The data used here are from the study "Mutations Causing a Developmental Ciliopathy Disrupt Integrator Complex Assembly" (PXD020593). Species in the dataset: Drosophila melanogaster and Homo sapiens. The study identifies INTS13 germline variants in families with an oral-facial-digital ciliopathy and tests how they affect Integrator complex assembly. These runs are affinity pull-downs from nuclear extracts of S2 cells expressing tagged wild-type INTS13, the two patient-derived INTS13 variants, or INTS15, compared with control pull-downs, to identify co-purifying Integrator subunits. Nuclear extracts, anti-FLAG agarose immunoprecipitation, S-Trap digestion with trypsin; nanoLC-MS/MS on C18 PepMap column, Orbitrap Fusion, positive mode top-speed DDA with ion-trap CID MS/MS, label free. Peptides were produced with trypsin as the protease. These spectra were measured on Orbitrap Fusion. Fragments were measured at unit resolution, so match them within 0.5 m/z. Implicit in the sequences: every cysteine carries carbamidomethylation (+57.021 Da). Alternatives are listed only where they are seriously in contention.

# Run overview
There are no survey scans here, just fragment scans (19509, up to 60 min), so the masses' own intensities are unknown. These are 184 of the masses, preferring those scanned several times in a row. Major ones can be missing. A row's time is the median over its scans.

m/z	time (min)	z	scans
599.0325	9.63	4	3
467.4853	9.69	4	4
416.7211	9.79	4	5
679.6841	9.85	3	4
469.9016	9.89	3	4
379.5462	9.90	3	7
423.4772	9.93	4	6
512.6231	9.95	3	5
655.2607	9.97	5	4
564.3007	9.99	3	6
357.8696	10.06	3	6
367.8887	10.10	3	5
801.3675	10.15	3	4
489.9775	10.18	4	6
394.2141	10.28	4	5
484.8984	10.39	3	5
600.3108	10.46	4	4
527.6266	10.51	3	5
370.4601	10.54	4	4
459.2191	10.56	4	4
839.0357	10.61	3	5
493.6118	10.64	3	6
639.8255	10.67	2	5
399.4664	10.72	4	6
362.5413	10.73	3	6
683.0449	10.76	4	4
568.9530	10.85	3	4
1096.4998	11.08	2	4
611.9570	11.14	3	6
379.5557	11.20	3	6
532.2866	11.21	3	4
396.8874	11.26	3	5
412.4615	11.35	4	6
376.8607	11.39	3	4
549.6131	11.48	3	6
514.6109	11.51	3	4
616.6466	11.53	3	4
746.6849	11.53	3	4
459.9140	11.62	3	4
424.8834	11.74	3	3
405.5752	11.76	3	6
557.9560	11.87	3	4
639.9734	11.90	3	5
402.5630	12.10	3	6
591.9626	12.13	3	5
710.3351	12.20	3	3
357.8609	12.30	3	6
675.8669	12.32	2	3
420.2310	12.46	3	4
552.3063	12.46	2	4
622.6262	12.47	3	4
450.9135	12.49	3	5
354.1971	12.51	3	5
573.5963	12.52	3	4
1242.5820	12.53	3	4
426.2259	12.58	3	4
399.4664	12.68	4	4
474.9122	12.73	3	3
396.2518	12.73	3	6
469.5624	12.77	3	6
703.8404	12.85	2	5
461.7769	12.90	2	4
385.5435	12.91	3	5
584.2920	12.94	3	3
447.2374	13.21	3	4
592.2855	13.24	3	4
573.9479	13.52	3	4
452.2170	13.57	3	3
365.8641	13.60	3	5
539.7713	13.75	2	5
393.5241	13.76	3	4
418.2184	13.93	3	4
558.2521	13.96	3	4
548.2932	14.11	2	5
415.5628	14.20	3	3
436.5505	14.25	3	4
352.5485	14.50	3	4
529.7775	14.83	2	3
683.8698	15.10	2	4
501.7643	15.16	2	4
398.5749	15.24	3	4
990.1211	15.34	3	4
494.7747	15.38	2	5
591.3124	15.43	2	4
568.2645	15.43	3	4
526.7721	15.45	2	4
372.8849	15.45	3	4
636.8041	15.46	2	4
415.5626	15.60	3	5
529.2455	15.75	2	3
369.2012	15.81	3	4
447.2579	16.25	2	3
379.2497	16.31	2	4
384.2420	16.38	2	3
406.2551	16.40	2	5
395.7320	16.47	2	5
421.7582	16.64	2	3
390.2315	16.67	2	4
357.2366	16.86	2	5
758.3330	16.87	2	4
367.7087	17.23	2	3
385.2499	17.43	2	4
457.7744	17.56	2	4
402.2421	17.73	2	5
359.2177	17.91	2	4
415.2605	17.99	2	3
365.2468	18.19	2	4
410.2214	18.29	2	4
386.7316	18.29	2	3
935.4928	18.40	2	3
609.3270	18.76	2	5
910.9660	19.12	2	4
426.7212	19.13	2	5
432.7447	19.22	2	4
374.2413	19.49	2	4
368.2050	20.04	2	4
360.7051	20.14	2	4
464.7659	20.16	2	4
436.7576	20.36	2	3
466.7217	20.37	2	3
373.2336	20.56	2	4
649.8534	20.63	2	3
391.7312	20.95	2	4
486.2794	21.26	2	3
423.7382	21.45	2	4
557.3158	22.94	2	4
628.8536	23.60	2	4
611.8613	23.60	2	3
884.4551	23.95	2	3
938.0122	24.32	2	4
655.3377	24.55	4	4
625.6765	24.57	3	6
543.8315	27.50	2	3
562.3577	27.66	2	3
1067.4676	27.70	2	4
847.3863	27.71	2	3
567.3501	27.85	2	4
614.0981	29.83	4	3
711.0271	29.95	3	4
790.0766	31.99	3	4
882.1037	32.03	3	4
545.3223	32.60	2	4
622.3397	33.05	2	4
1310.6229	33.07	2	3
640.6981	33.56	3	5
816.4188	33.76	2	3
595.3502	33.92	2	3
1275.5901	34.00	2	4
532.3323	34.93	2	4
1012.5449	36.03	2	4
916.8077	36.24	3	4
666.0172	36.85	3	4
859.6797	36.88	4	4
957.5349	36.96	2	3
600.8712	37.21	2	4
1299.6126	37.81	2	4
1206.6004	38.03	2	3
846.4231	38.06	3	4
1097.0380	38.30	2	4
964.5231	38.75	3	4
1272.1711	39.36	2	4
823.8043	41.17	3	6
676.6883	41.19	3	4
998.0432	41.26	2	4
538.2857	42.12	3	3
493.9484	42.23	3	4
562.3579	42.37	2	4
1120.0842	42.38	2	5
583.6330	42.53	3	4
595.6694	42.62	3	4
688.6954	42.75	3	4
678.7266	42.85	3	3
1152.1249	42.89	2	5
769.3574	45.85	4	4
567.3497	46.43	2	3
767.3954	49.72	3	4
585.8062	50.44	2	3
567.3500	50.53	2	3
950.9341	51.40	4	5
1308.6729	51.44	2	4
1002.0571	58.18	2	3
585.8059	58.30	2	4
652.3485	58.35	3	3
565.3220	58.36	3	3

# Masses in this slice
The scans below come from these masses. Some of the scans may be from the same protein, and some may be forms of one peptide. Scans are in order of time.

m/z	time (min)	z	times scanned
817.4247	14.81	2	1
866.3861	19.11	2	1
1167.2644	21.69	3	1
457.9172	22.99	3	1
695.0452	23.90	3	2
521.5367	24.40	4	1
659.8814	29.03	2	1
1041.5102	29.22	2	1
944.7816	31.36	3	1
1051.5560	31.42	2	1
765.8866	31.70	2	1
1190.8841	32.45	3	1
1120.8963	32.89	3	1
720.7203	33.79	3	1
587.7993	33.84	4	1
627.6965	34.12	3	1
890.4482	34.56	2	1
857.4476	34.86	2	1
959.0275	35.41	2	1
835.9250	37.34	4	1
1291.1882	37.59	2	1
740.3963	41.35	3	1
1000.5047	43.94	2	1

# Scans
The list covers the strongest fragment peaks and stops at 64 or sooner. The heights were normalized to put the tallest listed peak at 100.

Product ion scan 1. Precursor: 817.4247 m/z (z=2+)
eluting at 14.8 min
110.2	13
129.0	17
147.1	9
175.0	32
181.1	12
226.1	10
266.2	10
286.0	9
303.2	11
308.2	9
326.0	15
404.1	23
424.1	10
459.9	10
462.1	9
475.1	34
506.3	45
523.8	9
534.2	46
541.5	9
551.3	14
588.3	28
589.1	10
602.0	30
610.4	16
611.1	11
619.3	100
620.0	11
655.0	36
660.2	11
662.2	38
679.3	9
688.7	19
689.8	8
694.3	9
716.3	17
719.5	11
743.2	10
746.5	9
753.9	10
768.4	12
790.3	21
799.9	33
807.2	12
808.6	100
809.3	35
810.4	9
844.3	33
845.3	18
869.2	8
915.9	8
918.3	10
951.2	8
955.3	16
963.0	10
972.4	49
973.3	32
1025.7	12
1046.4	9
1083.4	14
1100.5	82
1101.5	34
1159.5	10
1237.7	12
Peptide matches: {"[-17.0265]-QTLAHQQQQLATQR": 0.99}
Protein: Poly(U)-binding-splicing factor hfp (hfp, Q8T6B9, Drosophila melanogaster)
Matched peaks: y1+ 175.0, y2-NH3+ 286.0, y2+ 303.2, b3-H2O+ 308.2, b3+ 326.0, y3+ 404.1, y4+ 475.1, b9++ 523.8, b5+ 534.2, y5+ 588.3, y5+ isotope 589.1, y10++ 619.3, y11++ 655.0, b6+ 662.2, y6+ 716.3, b7+ 790.3, precursor-H2O++ 808.6, precursor-NH3++ 809.3, y7+ 844.3, y7+ isotope 845.3, b8+ 918.3, y8+ 972.4, y8+ isotope 973.3, b9+ 1046.4, y9-NH3+ 1083.4, y9+ 1100.5, y9+ isotope 1101.5, b10+ 1159.5, y10+ 1237.7

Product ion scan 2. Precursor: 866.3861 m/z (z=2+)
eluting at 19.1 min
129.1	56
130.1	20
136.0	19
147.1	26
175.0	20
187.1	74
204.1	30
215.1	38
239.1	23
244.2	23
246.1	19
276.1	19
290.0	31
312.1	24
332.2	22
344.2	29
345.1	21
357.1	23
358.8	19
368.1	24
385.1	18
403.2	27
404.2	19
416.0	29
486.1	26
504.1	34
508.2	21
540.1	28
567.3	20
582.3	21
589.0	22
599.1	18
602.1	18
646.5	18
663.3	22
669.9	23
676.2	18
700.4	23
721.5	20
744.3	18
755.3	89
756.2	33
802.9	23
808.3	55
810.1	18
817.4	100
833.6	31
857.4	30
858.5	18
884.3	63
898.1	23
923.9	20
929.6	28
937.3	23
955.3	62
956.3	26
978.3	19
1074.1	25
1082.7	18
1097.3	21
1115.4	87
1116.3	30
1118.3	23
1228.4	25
Peptide matches: {"TLECLCAEGSATYTR": 0.99}
Protein: LD34181p (SA1, Q9VM62, Drosophila melanogaster)
Matched peaks: immonium Y 136.0, y1+ 175.0, a2+ 187.1, b2+ 215.1, y2+ 276.1, b3+ 344.2, b4-H2O+ 486.1, b4+ 504.1, y4+ 540.1, y7+ 755.3, y7+ isotope 756.2, precursor-H2O++ 857.4, y8+ 884.3, y9-H2O+ 937.3, y9+ 955.3, y9+ isotope 956.3, y10+ 1115.4, y10+ isotope 1116.3, y11+ 1228.4

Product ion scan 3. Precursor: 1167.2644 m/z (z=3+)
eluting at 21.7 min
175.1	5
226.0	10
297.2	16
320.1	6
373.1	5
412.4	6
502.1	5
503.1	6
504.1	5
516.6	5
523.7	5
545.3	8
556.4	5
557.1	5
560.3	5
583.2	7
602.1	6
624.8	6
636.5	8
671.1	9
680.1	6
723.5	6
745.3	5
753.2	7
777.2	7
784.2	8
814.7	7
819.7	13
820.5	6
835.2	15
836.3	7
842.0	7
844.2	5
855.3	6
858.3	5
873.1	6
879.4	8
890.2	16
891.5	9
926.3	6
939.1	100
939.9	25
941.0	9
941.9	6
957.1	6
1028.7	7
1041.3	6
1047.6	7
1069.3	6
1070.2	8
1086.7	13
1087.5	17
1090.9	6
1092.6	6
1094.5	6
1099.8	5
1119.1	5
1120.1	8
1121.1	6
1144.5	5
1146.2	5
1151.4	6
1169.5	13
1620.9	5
Peptide matches: {"AGPGPQQQAPPQGIPQAPPPTQQQQAAAQQLQSR": 0.90}
Protein: RE27227p (CstF64, Q86NL1, Drosophila melanogaster)
Matched peaks: y1+ 175.1, b3+ 226.0, y3-NH3+ 373.1, y4+ 503.1, b7+ 636.5, b9+ 835.2, b9+ isotope 836.3, y15++ 842.0, y16++ 890.2, y17++ 939.1, y20++ 1087.5

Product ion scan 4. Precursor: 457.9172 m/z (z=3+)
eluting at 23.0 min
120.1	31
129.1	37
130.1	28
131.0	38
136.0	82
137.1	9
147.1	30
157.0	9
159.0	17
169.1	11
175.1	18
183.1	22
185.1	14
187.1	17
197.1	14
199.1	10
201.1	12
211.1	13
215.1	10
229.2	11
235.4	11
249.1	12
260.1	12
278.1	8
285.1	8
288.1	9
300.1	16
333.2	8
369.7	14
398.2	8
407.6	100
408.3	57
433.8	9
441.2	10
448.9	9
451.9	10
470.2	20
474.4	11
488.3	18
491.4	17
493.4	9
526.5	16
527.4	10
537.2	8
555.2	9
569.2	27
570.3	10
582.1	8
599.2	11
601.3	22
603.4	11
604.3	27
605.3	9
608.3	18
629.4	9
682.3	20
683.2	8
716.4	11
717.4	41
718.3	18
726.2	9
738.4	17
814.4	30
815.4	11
Peptide matches: {"GGYIDALIVHASR": 0.99}
Protein: Guanine nucleotide-releasing factor 2 (C3G, O77086, Drosophila melanogaster)
Matched peaks: immonium Y 136.0, y1-H2O+ 157.0, y1+ 175.1, b3+ 278.1, y3+ 333.2, y7++ 398.2, y8++ 433.8, y4+ 470.2, y9++ 491.4, y5+ 569.2, y5+ isotope 570.3, b12++ 599.2, y11++ 629.4, y6+ 682.3, y6+ isotope 683.2

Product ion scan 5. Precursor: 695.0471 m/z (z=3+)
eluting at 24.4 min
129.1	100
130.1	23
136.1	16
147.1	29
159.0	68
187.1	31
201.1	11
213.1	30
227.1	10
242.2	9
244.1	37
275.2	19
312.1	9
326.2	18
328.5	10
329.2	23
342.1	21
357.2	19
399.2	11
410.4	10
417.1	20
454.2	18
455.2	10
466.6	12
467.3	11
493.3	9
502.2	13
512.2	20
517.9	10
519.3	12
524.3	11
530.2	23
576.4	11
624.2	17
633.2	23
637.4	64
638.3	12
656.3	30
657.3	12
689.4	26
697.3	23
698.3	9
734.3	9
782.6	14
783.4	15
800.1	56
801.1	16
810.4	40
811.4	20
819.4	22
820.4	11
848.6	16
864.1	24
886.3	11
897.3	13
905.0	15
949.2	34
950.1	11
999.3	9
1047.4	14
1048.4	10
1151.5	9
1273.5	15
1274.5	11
Peptide matches: {"SVGLKPDIPEDLYHMIKK": 0.99}
Protein: Small ribosomal subunit protein uS15 (RpS13, Q03334, Drosophila melanogaster)
Matched peaks: y1-H2O+ 129.1, immonium Y 136.1, y1+ 147.1, a2+ 159.0, b2+ 187.1, b3+ 244.1, y2+ 275.2, b4+ 357.2, y6++ 410.4, b9++ 454.2, y4-NH3+ 502.2, y4+ 519.3, y8++ 524.3, b11++ or y14+++ 576.4, b12++ or y16+++ 633.2, y10++ 637.4, y5+ 656.3, y5+ isotope 657.3, precursor-H2O+++ 689.4, b7+ 697.3, b7+ isotope 698.3, b14++ 783.4, y13++ 800.1, b8+ 810.4, b8+ isotope 811.4, y6+ 819.4, y6+ isotope 820.4, b15++ 848.6, y14++ 864.1, b16++ 905.0, y16++ 949.2, y8+ 1047.4, y8+ isotope 1048.4, b11+ 1151.5, y10+ 1273.5, y10+ isotope 1274.5

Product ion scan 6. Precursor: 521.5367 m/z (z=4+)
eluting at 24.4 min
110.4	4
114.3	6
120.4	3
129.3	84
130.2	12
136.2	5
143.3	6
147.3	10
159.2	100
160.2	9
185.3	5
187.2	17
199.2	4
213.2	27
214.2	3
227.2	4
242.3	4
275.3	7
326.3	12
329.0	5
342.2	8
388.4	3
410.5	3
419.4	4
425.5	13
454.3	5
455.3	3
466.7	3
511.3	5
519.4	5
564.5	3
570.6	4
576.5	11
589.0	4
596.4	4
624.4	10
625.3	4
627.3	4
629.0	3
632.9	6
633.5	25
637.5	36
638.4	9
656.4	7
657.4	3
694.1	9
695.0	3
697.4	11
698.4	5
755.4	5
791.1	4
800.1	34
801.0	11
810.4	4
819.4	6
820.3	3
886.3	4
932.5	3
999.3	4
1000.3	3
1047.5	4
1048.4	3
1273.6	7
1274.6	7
Same neutral mass as scan 5, in a different charge state and at about the same time. Recurring here: that scan's y2+, y4+, y5+, y6+, y8+, y10+, y10++ and y13++.
Peptide matches: {"SVGLKPDIPEDLYHMIKK": 0.99}
Protein: Small ribosomal subunit protein uS15 (RpS13, Q03334, Drosophila melanogaster)
Matched peaks: y1-H2O+ 129.3, immonium Y 136.2, y1+ 147.3, a2+ 159.2, b2+ 187.2, y2+ 275.3, y3+ 388.4, y10+++ 425.5, b9++ 454.3, y7++ 466.7, y4+ 519.4, b11++ or y14+++ 576.5, y9++ 589.0, b12++ 632.9, y10++ 637.5, y5+ 656.4, y5+ isotope 657.4, y11++ 694.1, b7+ 697.4, b7+ isotope 698.4, y13++ 800.1, b8+ 810.4, y6+ 819.4, y6+ isotope 820.3, y7+ 932.5, y8+ 1047.5, y8+ isotope 1048.4, y10+ 1273.6, y10+ isotope 1274.6

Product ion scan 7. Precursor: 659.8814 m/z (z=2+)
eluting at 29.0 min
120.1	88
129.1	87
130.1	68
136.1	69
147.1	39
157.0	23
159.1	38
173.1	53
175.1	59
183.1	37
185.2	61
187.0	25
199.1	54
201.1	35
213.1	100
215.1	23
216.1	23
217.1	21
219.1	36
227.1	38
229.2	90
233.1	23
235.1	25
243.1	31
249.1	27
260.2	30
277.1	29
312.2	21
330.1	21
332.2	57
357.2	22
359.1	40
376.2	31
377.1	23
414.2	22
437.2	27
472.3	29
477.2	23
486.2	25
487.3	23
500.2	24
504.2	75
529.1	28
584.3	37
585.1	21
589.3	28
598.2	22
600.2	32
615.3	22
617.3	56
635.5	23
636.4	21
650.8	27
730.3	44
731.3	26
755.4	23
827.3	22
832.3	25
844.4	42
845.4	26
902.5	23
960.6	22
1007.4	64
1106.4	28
Peptide matches: {"LVVYNIIPTMR": 0.99}
Protein: LD34181p (SA1, Q9VM62, Drosophila melanogaster)
Matched peaks: immonium Y 136.1, y1-H2O+ 157.0, y1+ 175.1, a2+ 185.2, b2+ 213.1, b3+ 312.2, y4-H2O+ 486.2, y4+ 504.2, b5+ 589.3, y5+ 617.3, precursor-H2O++ 650.8, y6+ 730.3, y6+ isotope 731.3, y7+ 844.4, y7+ isotope 845.4, y8+ 1007.4, y9+ 1106.4

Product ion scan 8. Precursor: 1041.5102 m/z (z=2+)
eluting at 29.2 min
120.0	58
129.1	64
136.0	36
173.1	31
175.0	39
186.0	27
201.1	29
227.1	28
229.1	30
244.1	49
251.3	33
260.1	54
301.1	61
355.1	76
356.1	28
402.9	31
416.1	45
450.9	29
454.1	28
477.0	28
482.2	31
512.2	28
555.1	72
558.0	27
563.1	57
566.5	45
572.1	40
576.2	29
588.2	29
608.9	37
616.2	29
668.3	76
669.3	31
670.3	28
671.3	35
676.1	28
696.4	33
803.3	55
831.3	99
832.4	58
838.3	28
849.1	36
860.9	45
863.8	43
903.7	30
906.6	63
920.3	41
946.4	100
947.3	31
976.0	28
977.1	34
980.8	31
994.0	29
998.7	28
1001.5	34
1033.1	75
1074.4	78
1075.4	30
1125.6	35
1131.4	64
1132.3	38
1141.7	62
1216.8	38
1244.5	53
Peptide matches: {"RVVAELYDQGIFDQGDLSG": 0.99}
Protein: Poly(U)-binding-splicing factor hfp (hfp, Q8T6B9, Drosophila melanogaster)
Matched peaks: immonium F 120.0, a1+ 129.1, immonium Y 136.0, b3+ 355.1, b5+ 555.1, y6+ 576.2, b6+ 668.3, b6+ isotope 669.3, b12++ 696.4, b7+ 831.3, b7+ isotope 832.4, y8+ 838.3, b8+ 946.4, b8+ isotope 947.3, b9+ 1074.4, b9+ isotope 1075.4, b10+ 1131.4, b10+ isotope 1132.3, b11+ 1244.5

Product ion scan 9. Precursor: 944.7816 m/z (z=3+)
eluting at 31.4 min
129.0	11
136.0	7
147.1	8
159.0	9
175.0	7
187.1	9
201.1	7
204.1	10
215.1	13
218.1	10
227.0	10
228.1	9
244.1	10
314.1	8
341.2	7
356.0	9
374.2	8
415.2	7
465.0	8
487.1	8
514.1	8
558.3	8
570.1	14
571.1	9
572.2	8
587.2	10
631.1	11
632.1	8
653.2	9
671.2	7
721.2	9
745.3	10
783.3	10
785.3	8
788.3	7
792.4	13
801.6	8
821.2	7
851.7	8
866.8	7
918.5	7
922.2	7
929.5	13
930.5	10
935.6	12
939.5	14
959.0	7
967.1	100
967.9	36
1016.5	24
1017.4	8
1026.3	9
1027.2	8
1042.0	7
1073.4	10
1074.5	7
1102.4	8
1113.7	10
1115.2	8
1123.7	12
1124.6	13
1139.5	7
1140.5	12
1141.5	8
Peptide matches: {"GMQGNVTLVPEESEDMWHAYNLIAK": 0.99}
Protein: Protein pelota (pelo, P48612, Drosophila melanogaster)
Matched peaks: y1-H2O+ 129.0, immonium Y 136.0, y1+ 147.1, immonium W 159.0, y2-NH3+ 201.1, y2+ 218.1, y3-NH3+ 314.1, b4-H2O+ 356.0, b4+ 374.2, y5+ 558.3, b6+ 587.2, b7-NH3+ 671.2, y6+ 721.2, b8-H2O+ 783.3, y7+ 792.4, y15++ 918.5, y8+ 929.5, y8+ isotope 930.5, y16++ 967.1, y17++ 1016.5, y18++ 1073.4, y19++ 1123.7

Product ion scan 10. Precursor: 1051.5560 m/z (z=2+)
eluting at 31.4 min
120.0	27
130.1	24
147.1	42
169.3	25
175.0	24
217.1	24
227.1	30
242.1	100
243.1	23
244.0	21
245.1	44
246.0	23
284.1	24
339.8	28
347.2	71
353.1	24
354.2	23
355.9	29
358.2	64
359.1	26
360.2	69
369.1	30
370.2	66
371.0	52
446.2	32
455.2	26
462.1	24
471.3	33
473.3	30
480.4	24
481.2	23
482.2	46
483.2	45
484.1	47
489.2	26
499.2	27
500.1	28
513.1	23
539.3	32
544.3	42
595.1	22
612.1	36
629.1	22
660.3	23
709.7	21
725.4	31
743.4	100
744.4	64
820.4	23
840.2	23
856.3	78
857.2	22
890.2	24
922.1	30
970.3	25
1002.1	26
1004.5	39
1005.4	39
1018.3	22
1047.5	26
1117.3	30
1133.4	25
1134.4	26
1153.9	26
Peptide matches: {"LQQLELDEENFPSLVTVK": 0.99}
Protein: Bystin (bys, P51406, Drosophila melanogaster)
Matched peaks: immonium F 120.0, y1-NH3+ 130.1, y1+ 147.1, b2+ 242.1, y3+ 347.2, b3-NH3+ 353.1, b3+ 370.2, y4+ 446.2, a4+ 455.2, b5+ 612.1, b6+ 725.4, y7+ 743.4, y16-H2O++ 922.1, y9+ 1004.5, y10+ 1133.4

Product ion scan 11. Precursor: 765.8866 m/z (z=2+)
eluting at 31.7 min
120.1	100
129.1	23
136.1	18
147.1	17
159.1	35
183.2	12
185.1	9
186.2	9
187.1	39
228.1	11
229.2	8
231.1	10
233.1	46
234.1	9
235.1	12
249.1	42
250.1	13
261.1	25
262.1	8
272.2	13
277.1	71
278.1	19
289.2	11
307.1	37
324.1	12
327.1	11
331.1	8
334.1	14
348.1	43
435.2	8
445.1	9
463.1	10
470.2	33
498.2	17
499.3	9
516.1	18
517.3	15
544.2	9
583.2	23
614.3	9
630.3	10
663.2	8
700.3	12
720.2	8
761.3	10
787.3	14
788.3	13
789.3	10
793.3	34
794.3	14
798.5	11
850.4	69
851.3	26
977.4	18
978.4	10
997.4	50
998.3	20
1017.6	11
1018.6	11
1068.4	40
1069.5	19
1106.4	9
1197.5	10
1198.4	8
Peptide matches: {"SVFEAFGPILYCK": 0.99}
Protein: Poly(U)-binding-splicing factor hfp (hfp, Q8T6B9, Drosophila melanogaster)
Matched peaks: immonium F 120.1, y1-H2O+ 129.1, immonium Y 136.1, y1+ 147.1, a2+ 159.1, b2+ 187.1, y2+ 307.1, b3+ 334.1, a4+ 435.2, b4-H2O+ 445.1, b4+ 463.1, y3+ 470.2, b5-H2O+ 516.1, y4+ 583.2, b6-H2O+ 663.2, b7-H2O+ 720.2, y6+ 793.3, y6+ isotope 794.3, y7+ 850.4, y7+ isotope 851.3, y8+ 997.4, y8+ isotope 998.3, y9+ 1068.4, y9+ isotope 1069.5, y10+ 1197.5, y10+ isotope 1198.4

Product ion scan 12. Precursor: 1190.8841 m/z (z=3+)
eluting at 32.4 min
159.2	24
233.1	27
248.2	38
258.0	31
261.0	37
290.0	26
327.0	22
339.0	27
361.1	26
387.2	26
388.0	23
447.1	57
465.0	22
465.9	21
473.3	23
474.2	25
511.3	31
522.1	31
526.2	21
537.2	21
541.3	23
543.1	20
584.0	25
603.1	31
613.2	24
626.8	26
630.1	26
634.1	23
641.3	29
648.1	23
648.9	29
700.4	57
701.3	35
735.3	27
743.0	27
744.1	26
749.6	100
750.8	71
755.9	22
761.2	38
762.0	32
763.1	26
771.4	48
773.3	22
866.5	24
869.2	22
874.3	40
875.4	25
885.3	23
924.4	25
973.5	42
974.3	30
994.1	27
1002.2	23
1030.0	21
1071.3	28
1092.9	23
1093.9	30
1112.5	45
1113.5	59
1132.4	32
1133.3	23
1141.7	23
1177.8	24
Peptide matches: {"MEMQQLLQGPQVENPYGEPCEPEDAPELITK": 0.99}
Protein: RE27227p (CstF64, Q86NL1, Drosophila melanogaster)
Matched peaks: y2+ 248.2, b2+ 261.0, y3+ 361.1, y4+ 474.2, y5+ 603.1, b5-H2O+ 630.1, b5+ 648.1, y6+ 700.4, b6+ 761.2, y7+ 771.4, b7+ 874.3, b7+ isotope 875.4, y16++ 924.4, y18++ 1030.0, y10+ 1112.5

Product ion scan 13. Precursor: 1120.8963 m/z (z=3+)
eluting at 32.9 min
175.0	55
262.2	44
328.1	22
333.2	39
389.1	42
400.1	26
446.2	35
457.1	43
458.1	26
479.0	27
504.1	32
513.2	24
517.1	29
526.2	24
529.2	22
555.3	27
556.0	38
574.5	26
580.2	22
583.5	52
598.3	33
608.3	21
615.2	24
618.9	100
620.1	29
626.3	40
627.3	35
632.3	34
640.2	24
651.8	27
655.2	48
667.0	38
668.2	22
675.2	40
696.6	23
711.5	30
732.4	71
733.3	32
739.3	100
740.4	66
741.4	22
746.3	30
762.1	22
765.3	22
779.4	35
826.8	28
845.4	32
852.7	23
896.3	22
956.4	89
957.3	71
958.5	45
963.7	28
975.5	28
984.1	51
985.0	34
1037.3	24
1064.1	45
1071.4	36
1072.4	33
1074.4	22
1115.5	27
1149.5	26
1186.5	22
Peptide matches: {"SIAHVVATEQEALILYSDGECQTLSQALASR": 0.90}
Protein: LD21924p (Dmel\CG9300, Q9VW10, Drosophila melanogaster)
Matched peaks: y1+ 175.0, y2+ 262.2, y3+ 333.2, y4+ 446.2, y5+ 517.1, b11++ 583.5, b12++ 618.9, y7+ 732.4, y7+ isotope 733.3, b8+ 779.4, y8+ 845.4, b20++ 1064.1

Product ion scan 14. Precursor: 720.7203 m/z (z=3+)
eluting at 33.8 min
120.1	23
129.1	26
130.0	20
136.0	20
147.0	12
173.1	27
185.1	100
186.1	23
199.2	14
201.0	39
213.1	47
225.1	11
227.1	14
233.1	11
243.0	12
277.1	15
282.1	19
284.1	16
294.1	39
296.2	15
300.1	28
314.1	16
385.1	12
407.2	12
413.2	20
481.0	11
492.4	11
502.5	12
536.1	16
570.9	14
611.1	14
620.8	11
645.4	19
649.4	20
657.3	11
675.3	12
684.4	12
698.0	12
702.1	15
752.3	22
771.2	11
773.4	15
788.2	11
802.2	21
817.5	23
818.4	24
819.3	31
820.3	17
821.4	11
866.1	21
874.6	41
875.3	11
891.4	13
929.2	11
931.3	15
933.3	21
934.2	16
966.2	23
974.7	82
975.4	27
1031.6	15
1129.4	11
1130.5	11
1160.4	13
Peptide matches: {"VLSILYSSHNLNPWELFK": 0.99}
Protein: LD34181p (SA1, Q9VM62, Drosophila melanogaster)
Matched peaks: immonium F 120.1, y1-H2O+ 129.1, immonium Y 136.0, y1+ 147.0, a2+ 185.1, b2+ 213.1, y2-NH3+ 277.1, b3-H2O+ 282.1, y2+ 294.1, b3+ 300.1, y3+ 407.2, b4+ 413.2, y4+ 536.1, y10++ 649.4, y6+ 819.3, y6+ isotope 820.3, y14++ 874.6, y15++ 931.3, y7+ 933.3, y7+ isotope 934.2, y16++ 974.7

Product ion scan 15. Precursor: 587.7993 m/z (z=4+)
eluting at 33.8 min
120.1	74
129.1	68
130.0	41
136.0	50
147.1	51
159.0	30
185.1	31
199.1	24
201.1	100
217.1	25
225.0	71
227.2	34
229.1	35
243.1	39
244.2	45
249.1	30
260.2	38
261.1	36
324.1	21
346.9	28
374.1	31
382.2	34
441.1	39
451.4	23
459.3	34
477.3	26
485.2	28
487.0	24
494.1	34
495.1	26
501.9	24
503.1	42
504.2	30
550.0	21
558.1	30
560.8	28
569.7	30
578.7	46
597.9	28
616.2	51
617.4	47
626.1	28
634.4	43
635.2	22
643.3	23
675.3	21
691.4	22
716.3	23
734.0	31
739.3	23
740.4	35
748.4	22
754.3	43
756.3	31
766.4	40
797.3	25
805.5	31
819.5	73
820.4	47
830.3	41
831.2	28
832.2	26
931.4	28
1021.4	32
Peptide matches: {"MDEHLILDNFVQHYVFSLK": 0.99}
Protein: LD34181p (SA1, Q9VM62, Drosophila melanogaster)
Matched peaks: immonium F 120.1, y1-H2O+ 129.1, immonium Y 136.0, y1+ 147.1, y2+ 260.2, y4-NH3+ 477.3, a4+ 485.2, y4+ 494.1, y9++ 560.8, b5+ 626.1, y10++ 634.4, y11++ 691.4, b6+ 739.3, y6+ 756.3, y13++ 805.5, y8+ 1021.4

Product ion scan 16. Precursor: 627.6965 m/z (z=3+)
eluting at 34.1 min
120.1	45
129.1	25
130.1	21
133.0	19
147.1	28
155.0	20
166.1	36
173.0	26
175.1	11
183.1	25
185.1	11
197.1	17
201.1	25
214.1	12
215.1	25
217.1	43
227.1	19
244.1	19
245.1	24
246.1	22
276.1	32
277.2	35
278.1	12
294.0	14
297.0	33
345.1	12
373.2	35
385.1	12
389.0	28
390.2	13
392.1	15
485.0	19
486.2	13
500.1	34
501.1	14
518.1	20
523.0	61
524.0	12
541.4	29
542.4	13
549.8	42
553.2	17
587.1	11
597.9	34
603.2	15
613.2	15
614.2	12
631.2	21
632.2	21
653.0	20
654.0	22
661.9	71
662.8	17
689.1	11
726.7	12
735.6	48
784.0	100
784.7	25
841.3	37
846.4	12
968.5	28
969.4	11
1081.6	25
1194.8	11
Peptide matches: {"EANPFQILGLRPWLVK": 0.99}
Protein: Probable ATP-dependent RNA helicase Dbp45A (Dbp45A, Q07886, Drosophila melanogaster)
Matched peaks: immonium F 120.1, y1-H2O+ 129.1, y1+ 147.1, a2+ 173.0, b2-H2O+ 183.1, b2+ 201.1, b3-H2O+ 297.0, y8++ 485.0, y13+++ 523.0, y9++ 541.4, y10++ 597.9, y11++ 661.9, y12++ 735.6, y13++ 784.0, y14++ 841.3, y8+ 968.5, y8+ isotope 969.4, y9+ 1081.6, y10+ 1194.8

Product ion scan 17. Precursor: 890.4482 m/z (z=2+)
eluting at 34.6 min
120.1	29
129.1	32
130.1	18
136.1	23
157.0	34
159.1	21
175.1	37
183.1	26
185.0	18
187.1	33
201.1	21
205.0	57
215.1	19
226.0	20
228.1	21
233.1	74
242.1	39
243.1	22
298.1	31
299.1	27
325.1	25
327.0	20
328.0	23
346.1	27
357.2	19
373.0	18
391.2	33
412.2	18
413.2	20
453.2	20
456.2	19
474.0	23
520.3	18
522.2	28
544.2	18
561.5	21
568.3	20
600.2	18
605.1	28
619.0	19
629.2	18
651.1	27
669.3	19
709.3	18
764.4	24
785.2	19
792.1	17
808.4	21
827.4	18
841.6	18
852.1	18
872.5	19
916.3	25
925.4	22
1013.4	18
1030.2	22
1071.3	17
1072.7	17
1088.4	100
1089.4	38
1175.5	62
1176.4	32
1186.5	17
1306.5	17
Peptide matches: {"TMLQMSPQVLEMMIK": 0.99}
Protein: Nucleoporin NUP42 (Dmel\CG18787, Q9I7N2, Drosophila melanogaster)
Matched peaks: y1-H2O+ 129.1, a2+ 205.0, b2-H2O+ 215.1, b2+ 233.1, y2-H2O+ 242.1, b3-H2O+ 328.0, b3+ 346.1, y3+ 391.2, b4-H2O+ 456.2, b4+ 474.0, y4+ 522.2, b5+ 605.1, y5+ 651.1, y6+ 764.4, y9+ 1088.4, y9+ isotope 1089.4, y10+ 1175.5, y10+ isotope 1176.4, y11+ 1306.5

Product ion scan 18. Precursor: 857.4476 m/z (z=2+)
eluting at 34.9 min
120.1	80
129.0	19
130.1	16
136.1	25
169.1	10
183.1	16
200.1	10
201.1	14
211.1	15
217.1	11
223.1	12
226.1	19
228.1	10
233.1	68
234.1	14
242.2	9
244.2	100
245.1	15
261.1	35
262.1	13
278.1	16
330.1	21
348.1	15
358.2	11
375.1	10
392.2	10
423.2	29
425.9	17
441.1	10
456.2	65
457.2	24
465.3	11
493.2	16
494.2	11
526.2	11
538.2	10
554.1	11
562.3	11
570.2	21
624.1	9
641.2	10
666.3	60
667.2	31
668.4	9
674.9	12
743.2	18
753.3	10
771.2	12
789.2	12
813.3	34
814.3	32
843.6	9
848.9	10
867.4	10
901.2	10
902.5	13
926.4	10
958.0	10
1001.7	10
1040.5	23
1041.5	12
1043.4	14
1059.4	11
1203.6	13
Peptide matches: {"FLSYYNLFPIPDPK": 0.99}
Protein: LD21924p (Dmel\CG9300, Q9VW10, Drosophila melanogaster)
Matched peaks: y1-H2O+ 129.0, immonium Y 136.1, y2-H2O+ 226.1, a2+ 233.1, y2+ 244.2, b2+ 261.1, b3-H2O+ 330.1, b3+ 348.1, y4+ 456.2, y4+ isotope 457.2, b4-H2O+ 493.2, y6+ 666.3, y6+ isotope 667.2, b6-NH3+ 771.2, y7+ 813.3, b7+ 901.2, y8+ 926.4, y9+ 1040.5, y9+ isotope 1041.5, y10+ 1203.6

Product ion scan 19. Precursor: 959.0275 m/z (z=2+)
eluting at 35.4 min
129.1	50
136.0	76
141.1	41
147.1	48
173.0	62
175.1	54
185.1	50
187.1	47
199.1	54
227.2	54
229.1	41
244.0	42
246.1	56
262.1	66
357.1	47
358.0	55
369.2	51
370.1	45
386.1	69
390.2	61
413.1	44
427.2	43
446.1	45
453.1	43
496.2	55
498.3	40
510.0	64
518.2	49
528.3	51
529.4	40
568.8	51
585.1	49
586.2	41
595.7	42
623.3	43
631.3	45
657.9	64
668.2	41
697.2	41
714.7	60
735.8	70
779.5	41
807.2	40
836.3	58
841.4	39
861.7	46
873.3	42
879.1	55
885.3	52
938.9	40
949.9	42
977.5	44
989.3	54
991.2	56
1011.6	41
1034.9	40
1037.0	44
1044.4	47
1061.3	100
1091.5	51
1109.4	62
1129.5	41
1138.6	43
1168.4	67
Peptide matches: {"LLTTVIANMETVLQQSR": 0.99}
Protein: GH22016p (Dmel\CG10949, Q9VIM6, Drosophila melanogaster)
Matched peaks: y1+ 175.1, a2+ 199.1, b2+ 227.2, y2+ 262.1, y3+ 390.2, y4+ 518.2, b5+ 528.3, y5+ 631.3, precursor-H2O++ 949.9, y9+ 1091.5

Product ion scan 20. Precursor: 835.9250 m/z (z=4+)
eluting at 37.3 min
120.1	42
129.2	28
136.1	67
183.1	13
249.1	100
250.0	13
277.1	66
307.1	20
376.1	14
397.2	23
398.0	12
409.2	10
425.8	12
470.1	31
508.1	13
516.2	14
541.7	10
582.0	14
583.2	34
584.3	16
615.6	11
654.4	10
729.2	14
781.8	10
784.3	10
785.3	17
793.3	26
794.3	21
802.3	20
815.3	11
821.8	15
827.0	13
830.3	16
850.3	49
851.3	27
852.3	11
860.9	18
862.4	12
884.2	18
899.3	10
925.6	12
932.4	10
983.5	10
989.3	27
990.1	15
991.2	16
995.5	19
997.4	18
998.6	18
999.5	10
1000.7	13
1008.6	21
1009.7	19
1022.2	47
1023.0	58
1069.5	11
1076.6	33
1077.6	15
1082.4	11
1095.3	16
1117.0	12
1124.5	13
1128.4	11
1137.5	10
Relative to scan 11, this peptide measures about 1809.91 Da heavier. Shared peaks include that scan's y2+, y3+, y4+, y6+, y7+ and y8+.
Peptide matches: {"IYVASIHPDLSEEDIKSVFEAFGPILYCK": 0.99}
Protein: Poly(U)-binding-splicing factor hfp (hfp, Q8T6B9, Drosophila melanogaster)
Matched peaks: immonium F 120.1, immonium Y 136.1, a2+ 249.1, b2+ 277.1, y2+ 307.1, b3+ 376.1, y6++ 397.2, y7++ 425.8, y3+ 470.1, b5-H2O+ 516.2, y4+ 583.2, y4+ isotope 584.3, b7+ 784.3, b14++ 785.3, y6+ 793.3, y7+ 850.3, y7+ isotope 851.3, y8+ 997.4, y17++ 1008.6, y27+++ 1022.2, y28+++ 1076.6, b20++ 1137.5

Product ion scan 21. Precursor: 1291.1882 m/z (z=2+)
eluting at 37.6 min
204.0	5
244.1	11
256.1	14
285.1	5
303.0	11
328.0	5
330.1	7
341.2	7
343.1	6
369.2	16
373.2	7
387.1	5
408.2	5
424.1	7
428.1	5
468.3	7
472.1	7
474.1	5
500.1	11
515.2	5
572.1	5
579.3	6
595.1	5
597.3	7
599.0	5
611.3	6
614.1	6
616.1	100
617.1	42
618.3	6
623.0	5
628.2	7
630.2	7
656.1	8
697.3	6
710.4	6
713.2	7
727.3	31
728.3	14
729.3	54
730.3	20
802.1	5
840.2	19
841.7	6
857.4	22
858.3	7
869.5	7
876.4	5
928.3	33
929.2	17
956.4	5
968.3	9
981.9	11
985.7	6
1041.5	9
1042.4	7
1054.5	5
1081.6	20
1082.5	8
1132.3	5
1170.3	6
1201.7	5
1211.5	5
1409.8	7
Peptide matches: {"AALIMQVLQLSDEQIAQLPSEQR": 0.99}
Protein: RE27227p (CstF64, Q86NL1, Drosophila melanogaster)
Matched peaks: b3+ 256.1, y2-H2O+ 285.1, y2+ 303.0, a4+ 341.2, b4+ 369.2, a5+ 472.1, b5+ 500.1, b6-NH3+ 611.3, y5+ 616.1, y5+ isotope 617.1, b6+ 628.2, b7-NH3+ 710.4, b7+ 727.3, b7+ isotope 728.3, y6+ 729.3, y6+ isotope 730.3, y7-NH3+ or b8+ 840.2, y7+ 857.4, y7+ isotope 858.3, y8+ 928.3, y8+ isotope 929.2, b9+ or y17-H2O++ 968.3, y9+ 1041.5, y9+ isotope 1042.4, b10+ 1081.6, b10+ isotope 1082.5

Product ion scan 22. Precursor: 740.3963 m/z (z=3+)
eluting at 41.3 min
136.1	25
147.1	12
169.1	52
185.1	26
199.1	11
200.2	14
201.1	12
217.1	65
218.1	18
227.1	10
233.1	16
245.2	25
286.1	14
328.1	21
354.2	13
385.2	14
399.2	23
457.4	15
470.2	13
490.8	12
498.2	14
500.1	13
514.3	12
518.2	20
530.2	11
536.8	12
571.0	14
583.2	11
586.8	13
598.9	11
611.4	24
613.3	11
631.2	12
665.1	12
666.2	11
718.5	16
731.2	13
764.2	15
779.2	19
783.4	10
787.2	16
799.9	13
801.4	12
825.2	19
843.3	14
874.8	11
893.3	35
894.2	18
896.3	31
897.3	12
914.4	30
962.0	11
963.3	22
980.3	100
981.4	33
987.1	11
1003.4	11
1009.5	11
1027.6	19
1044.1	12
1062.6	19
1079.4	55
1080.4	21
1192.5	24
Peptide matches: {"LMTALVDVALLVSNNFDNAAK": 0.99}
Protein: LD34181p (SA1, Q9VM62, Drosophila melanogaster)
Matched peaks: y1+ 147.1, a2+ 217.1, y2+ 218.1, b3-H2O+ 328.1, b4-H2O+ 399.2, y9++ 490.8, b10++ 514.3, y5+ 518.2, b5+ 530.2, b11++ 571.0, y6+ 665.1, y7+ 779.2, y8+ 893.3, y8+ isotope 894.2, b9-H2O+ 896.3, b9-H2O+ isotope 897.3, b9+ 914.4, y9+ 980.3, y9+ isotope 981.4, b10-H2O+ 1009.5, y10+ 1079.4, y10+ isotope 1080.4, y11+ 1192.5

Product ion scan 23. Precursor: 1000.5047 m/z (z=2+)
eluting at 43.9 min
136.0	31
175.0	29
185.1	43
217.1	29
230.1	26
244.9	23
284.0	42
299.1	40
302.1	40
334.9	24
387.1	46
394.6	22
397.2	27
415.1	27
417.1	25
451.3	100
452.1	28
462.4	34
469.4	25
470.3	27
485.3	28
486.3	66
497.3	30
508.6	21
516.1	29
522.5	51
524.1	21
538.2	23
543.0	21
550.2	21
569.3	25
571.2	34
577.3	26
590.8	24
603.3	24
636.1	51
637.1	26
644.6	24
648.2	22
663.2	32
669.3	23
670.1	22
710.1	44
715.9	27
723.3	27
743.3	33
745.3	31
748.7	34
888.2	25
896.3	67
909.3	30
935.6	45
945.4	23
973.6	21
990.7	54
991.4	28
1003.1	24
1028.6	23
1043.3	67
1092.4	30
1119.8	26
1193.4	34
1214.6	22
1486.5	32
Peptide matches: {"ETALVALMQFFINASGCK": 0.99}
Protein: LD34181p (SA1, Q9VM62, Drosophila melanogaster)
Matched peaks: b3-H2O+ 284.0, b3+ 302.1, a4+ 387.1, b4-H2O+ 397.2, b4+ 415.1, y4+ 451.3, y4+ isotope 452.1, y10-H2O++ 577.3, y6+ 636.1, y6+ isotope 637.1, y8+ 896.3, precursor-H2O++ 991.4, y9+ 1043.3, y13+ 1486.5

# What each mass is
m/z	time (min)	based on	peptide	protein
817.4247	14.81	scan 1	[-17.0265]-QTLAHQQQQLATQR	hfp
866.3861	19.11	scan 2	TLECLCAEGSATYTR	SA1
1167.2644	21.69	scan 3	AGPGPQQQAPPQGIPQAPPPTQQQQAAAQQLQSR	CstF64
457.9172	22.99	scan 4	GGYIDALIVHASR	C3G
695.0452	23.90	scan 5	SVGLKPDIPEDLYHMIKK	RpS13
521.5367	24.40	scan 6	SVGLKPDIPEDLYHMIKK	RpS13
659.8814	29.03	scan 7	LVVYNIIPTMR	SA1
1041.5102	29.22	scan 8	RVVAELYDQGIFDQGDLSG	hfp
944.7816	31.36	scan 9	GMQGNVTLVPEESEDMWHAYNLIAK	pelo
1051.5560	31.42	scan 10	LQQLELDEENFPSLVTVK	bys
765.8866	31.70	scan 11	SVFEAFGPILYCK	hfp
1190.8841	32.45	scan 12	MEMQQLLQGPQVENPYGEPCEPEDAPELITK	CstF64
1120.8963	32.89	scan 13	SIAHVVATEQEALILYSDGECQTLSQALASR	LD21924p (Q9VW10)
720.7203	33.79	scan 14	VLSILYSSHNLNPWELFK	SA1
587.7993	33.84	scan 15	MDEHLILDNFVQHYVFSLK	SA1
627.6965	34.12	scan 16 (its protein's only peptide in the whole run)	EANPFQILGLRPWLVK	Dbp45A (rests on one peptide)
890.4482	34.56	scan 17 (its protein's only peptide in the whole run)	TMLQMSPQVLEMMIK	Nucleoporin NUP42 (Q9I7N2) (rests on one peptide)
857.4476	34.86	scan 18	FLSYYNLFPIPDPK	LD21924p (Q9VW10)
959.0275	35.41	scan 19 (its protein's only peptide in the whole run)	LLTTVIANMETVLQQSR	GH22016p (Q9VIM6) (rests on one peptide)
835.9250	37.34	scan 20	IYVASIHPDLSEEDIKSVFEAFGPILYCK	hfp
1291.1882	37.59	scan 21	AALIMQVLQLSDEQIAQLPSEQR	CstF64
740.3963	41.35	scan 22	LMTALVDVALLVSNNFDNAAK	SA1
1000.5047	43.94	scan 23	ETALVALMQFFINASGCK	SA1

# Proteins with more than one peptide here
- Scans 1, 8, 11 and 20: 4 peptides of Poly(U)-binding-splicing factor hfp (hfp, Q8T6B9, Drosophila melanogaster). These scans cover residues 104-117, 229-257 and 619-637 of its 637 residues.
- Scans 2, 7, 14, 15, 22 and 23: 6 peptides of LD34181p (SA1, Q9VM62, Drosophila melanogaster). These scans cover residues 144-161, 259-279, 668-682, 729-746, 863-881 and 907-917 of its 1127 residues.
- Scans 3, 12 and 21: 3 peptides of RE27227p (CstF64, Q86NL1, Drosophila melanogaster). These scans cover residues 99-129, 331-364 and 381-403 of its 437 residues.
- Scans 13 and 18: 2 peptides of LD21924p (Dmel\CG9300, Q9VW10, Drosophila melanogaster). These scans cover residues 4-17 and 103-133 of its 673 residues.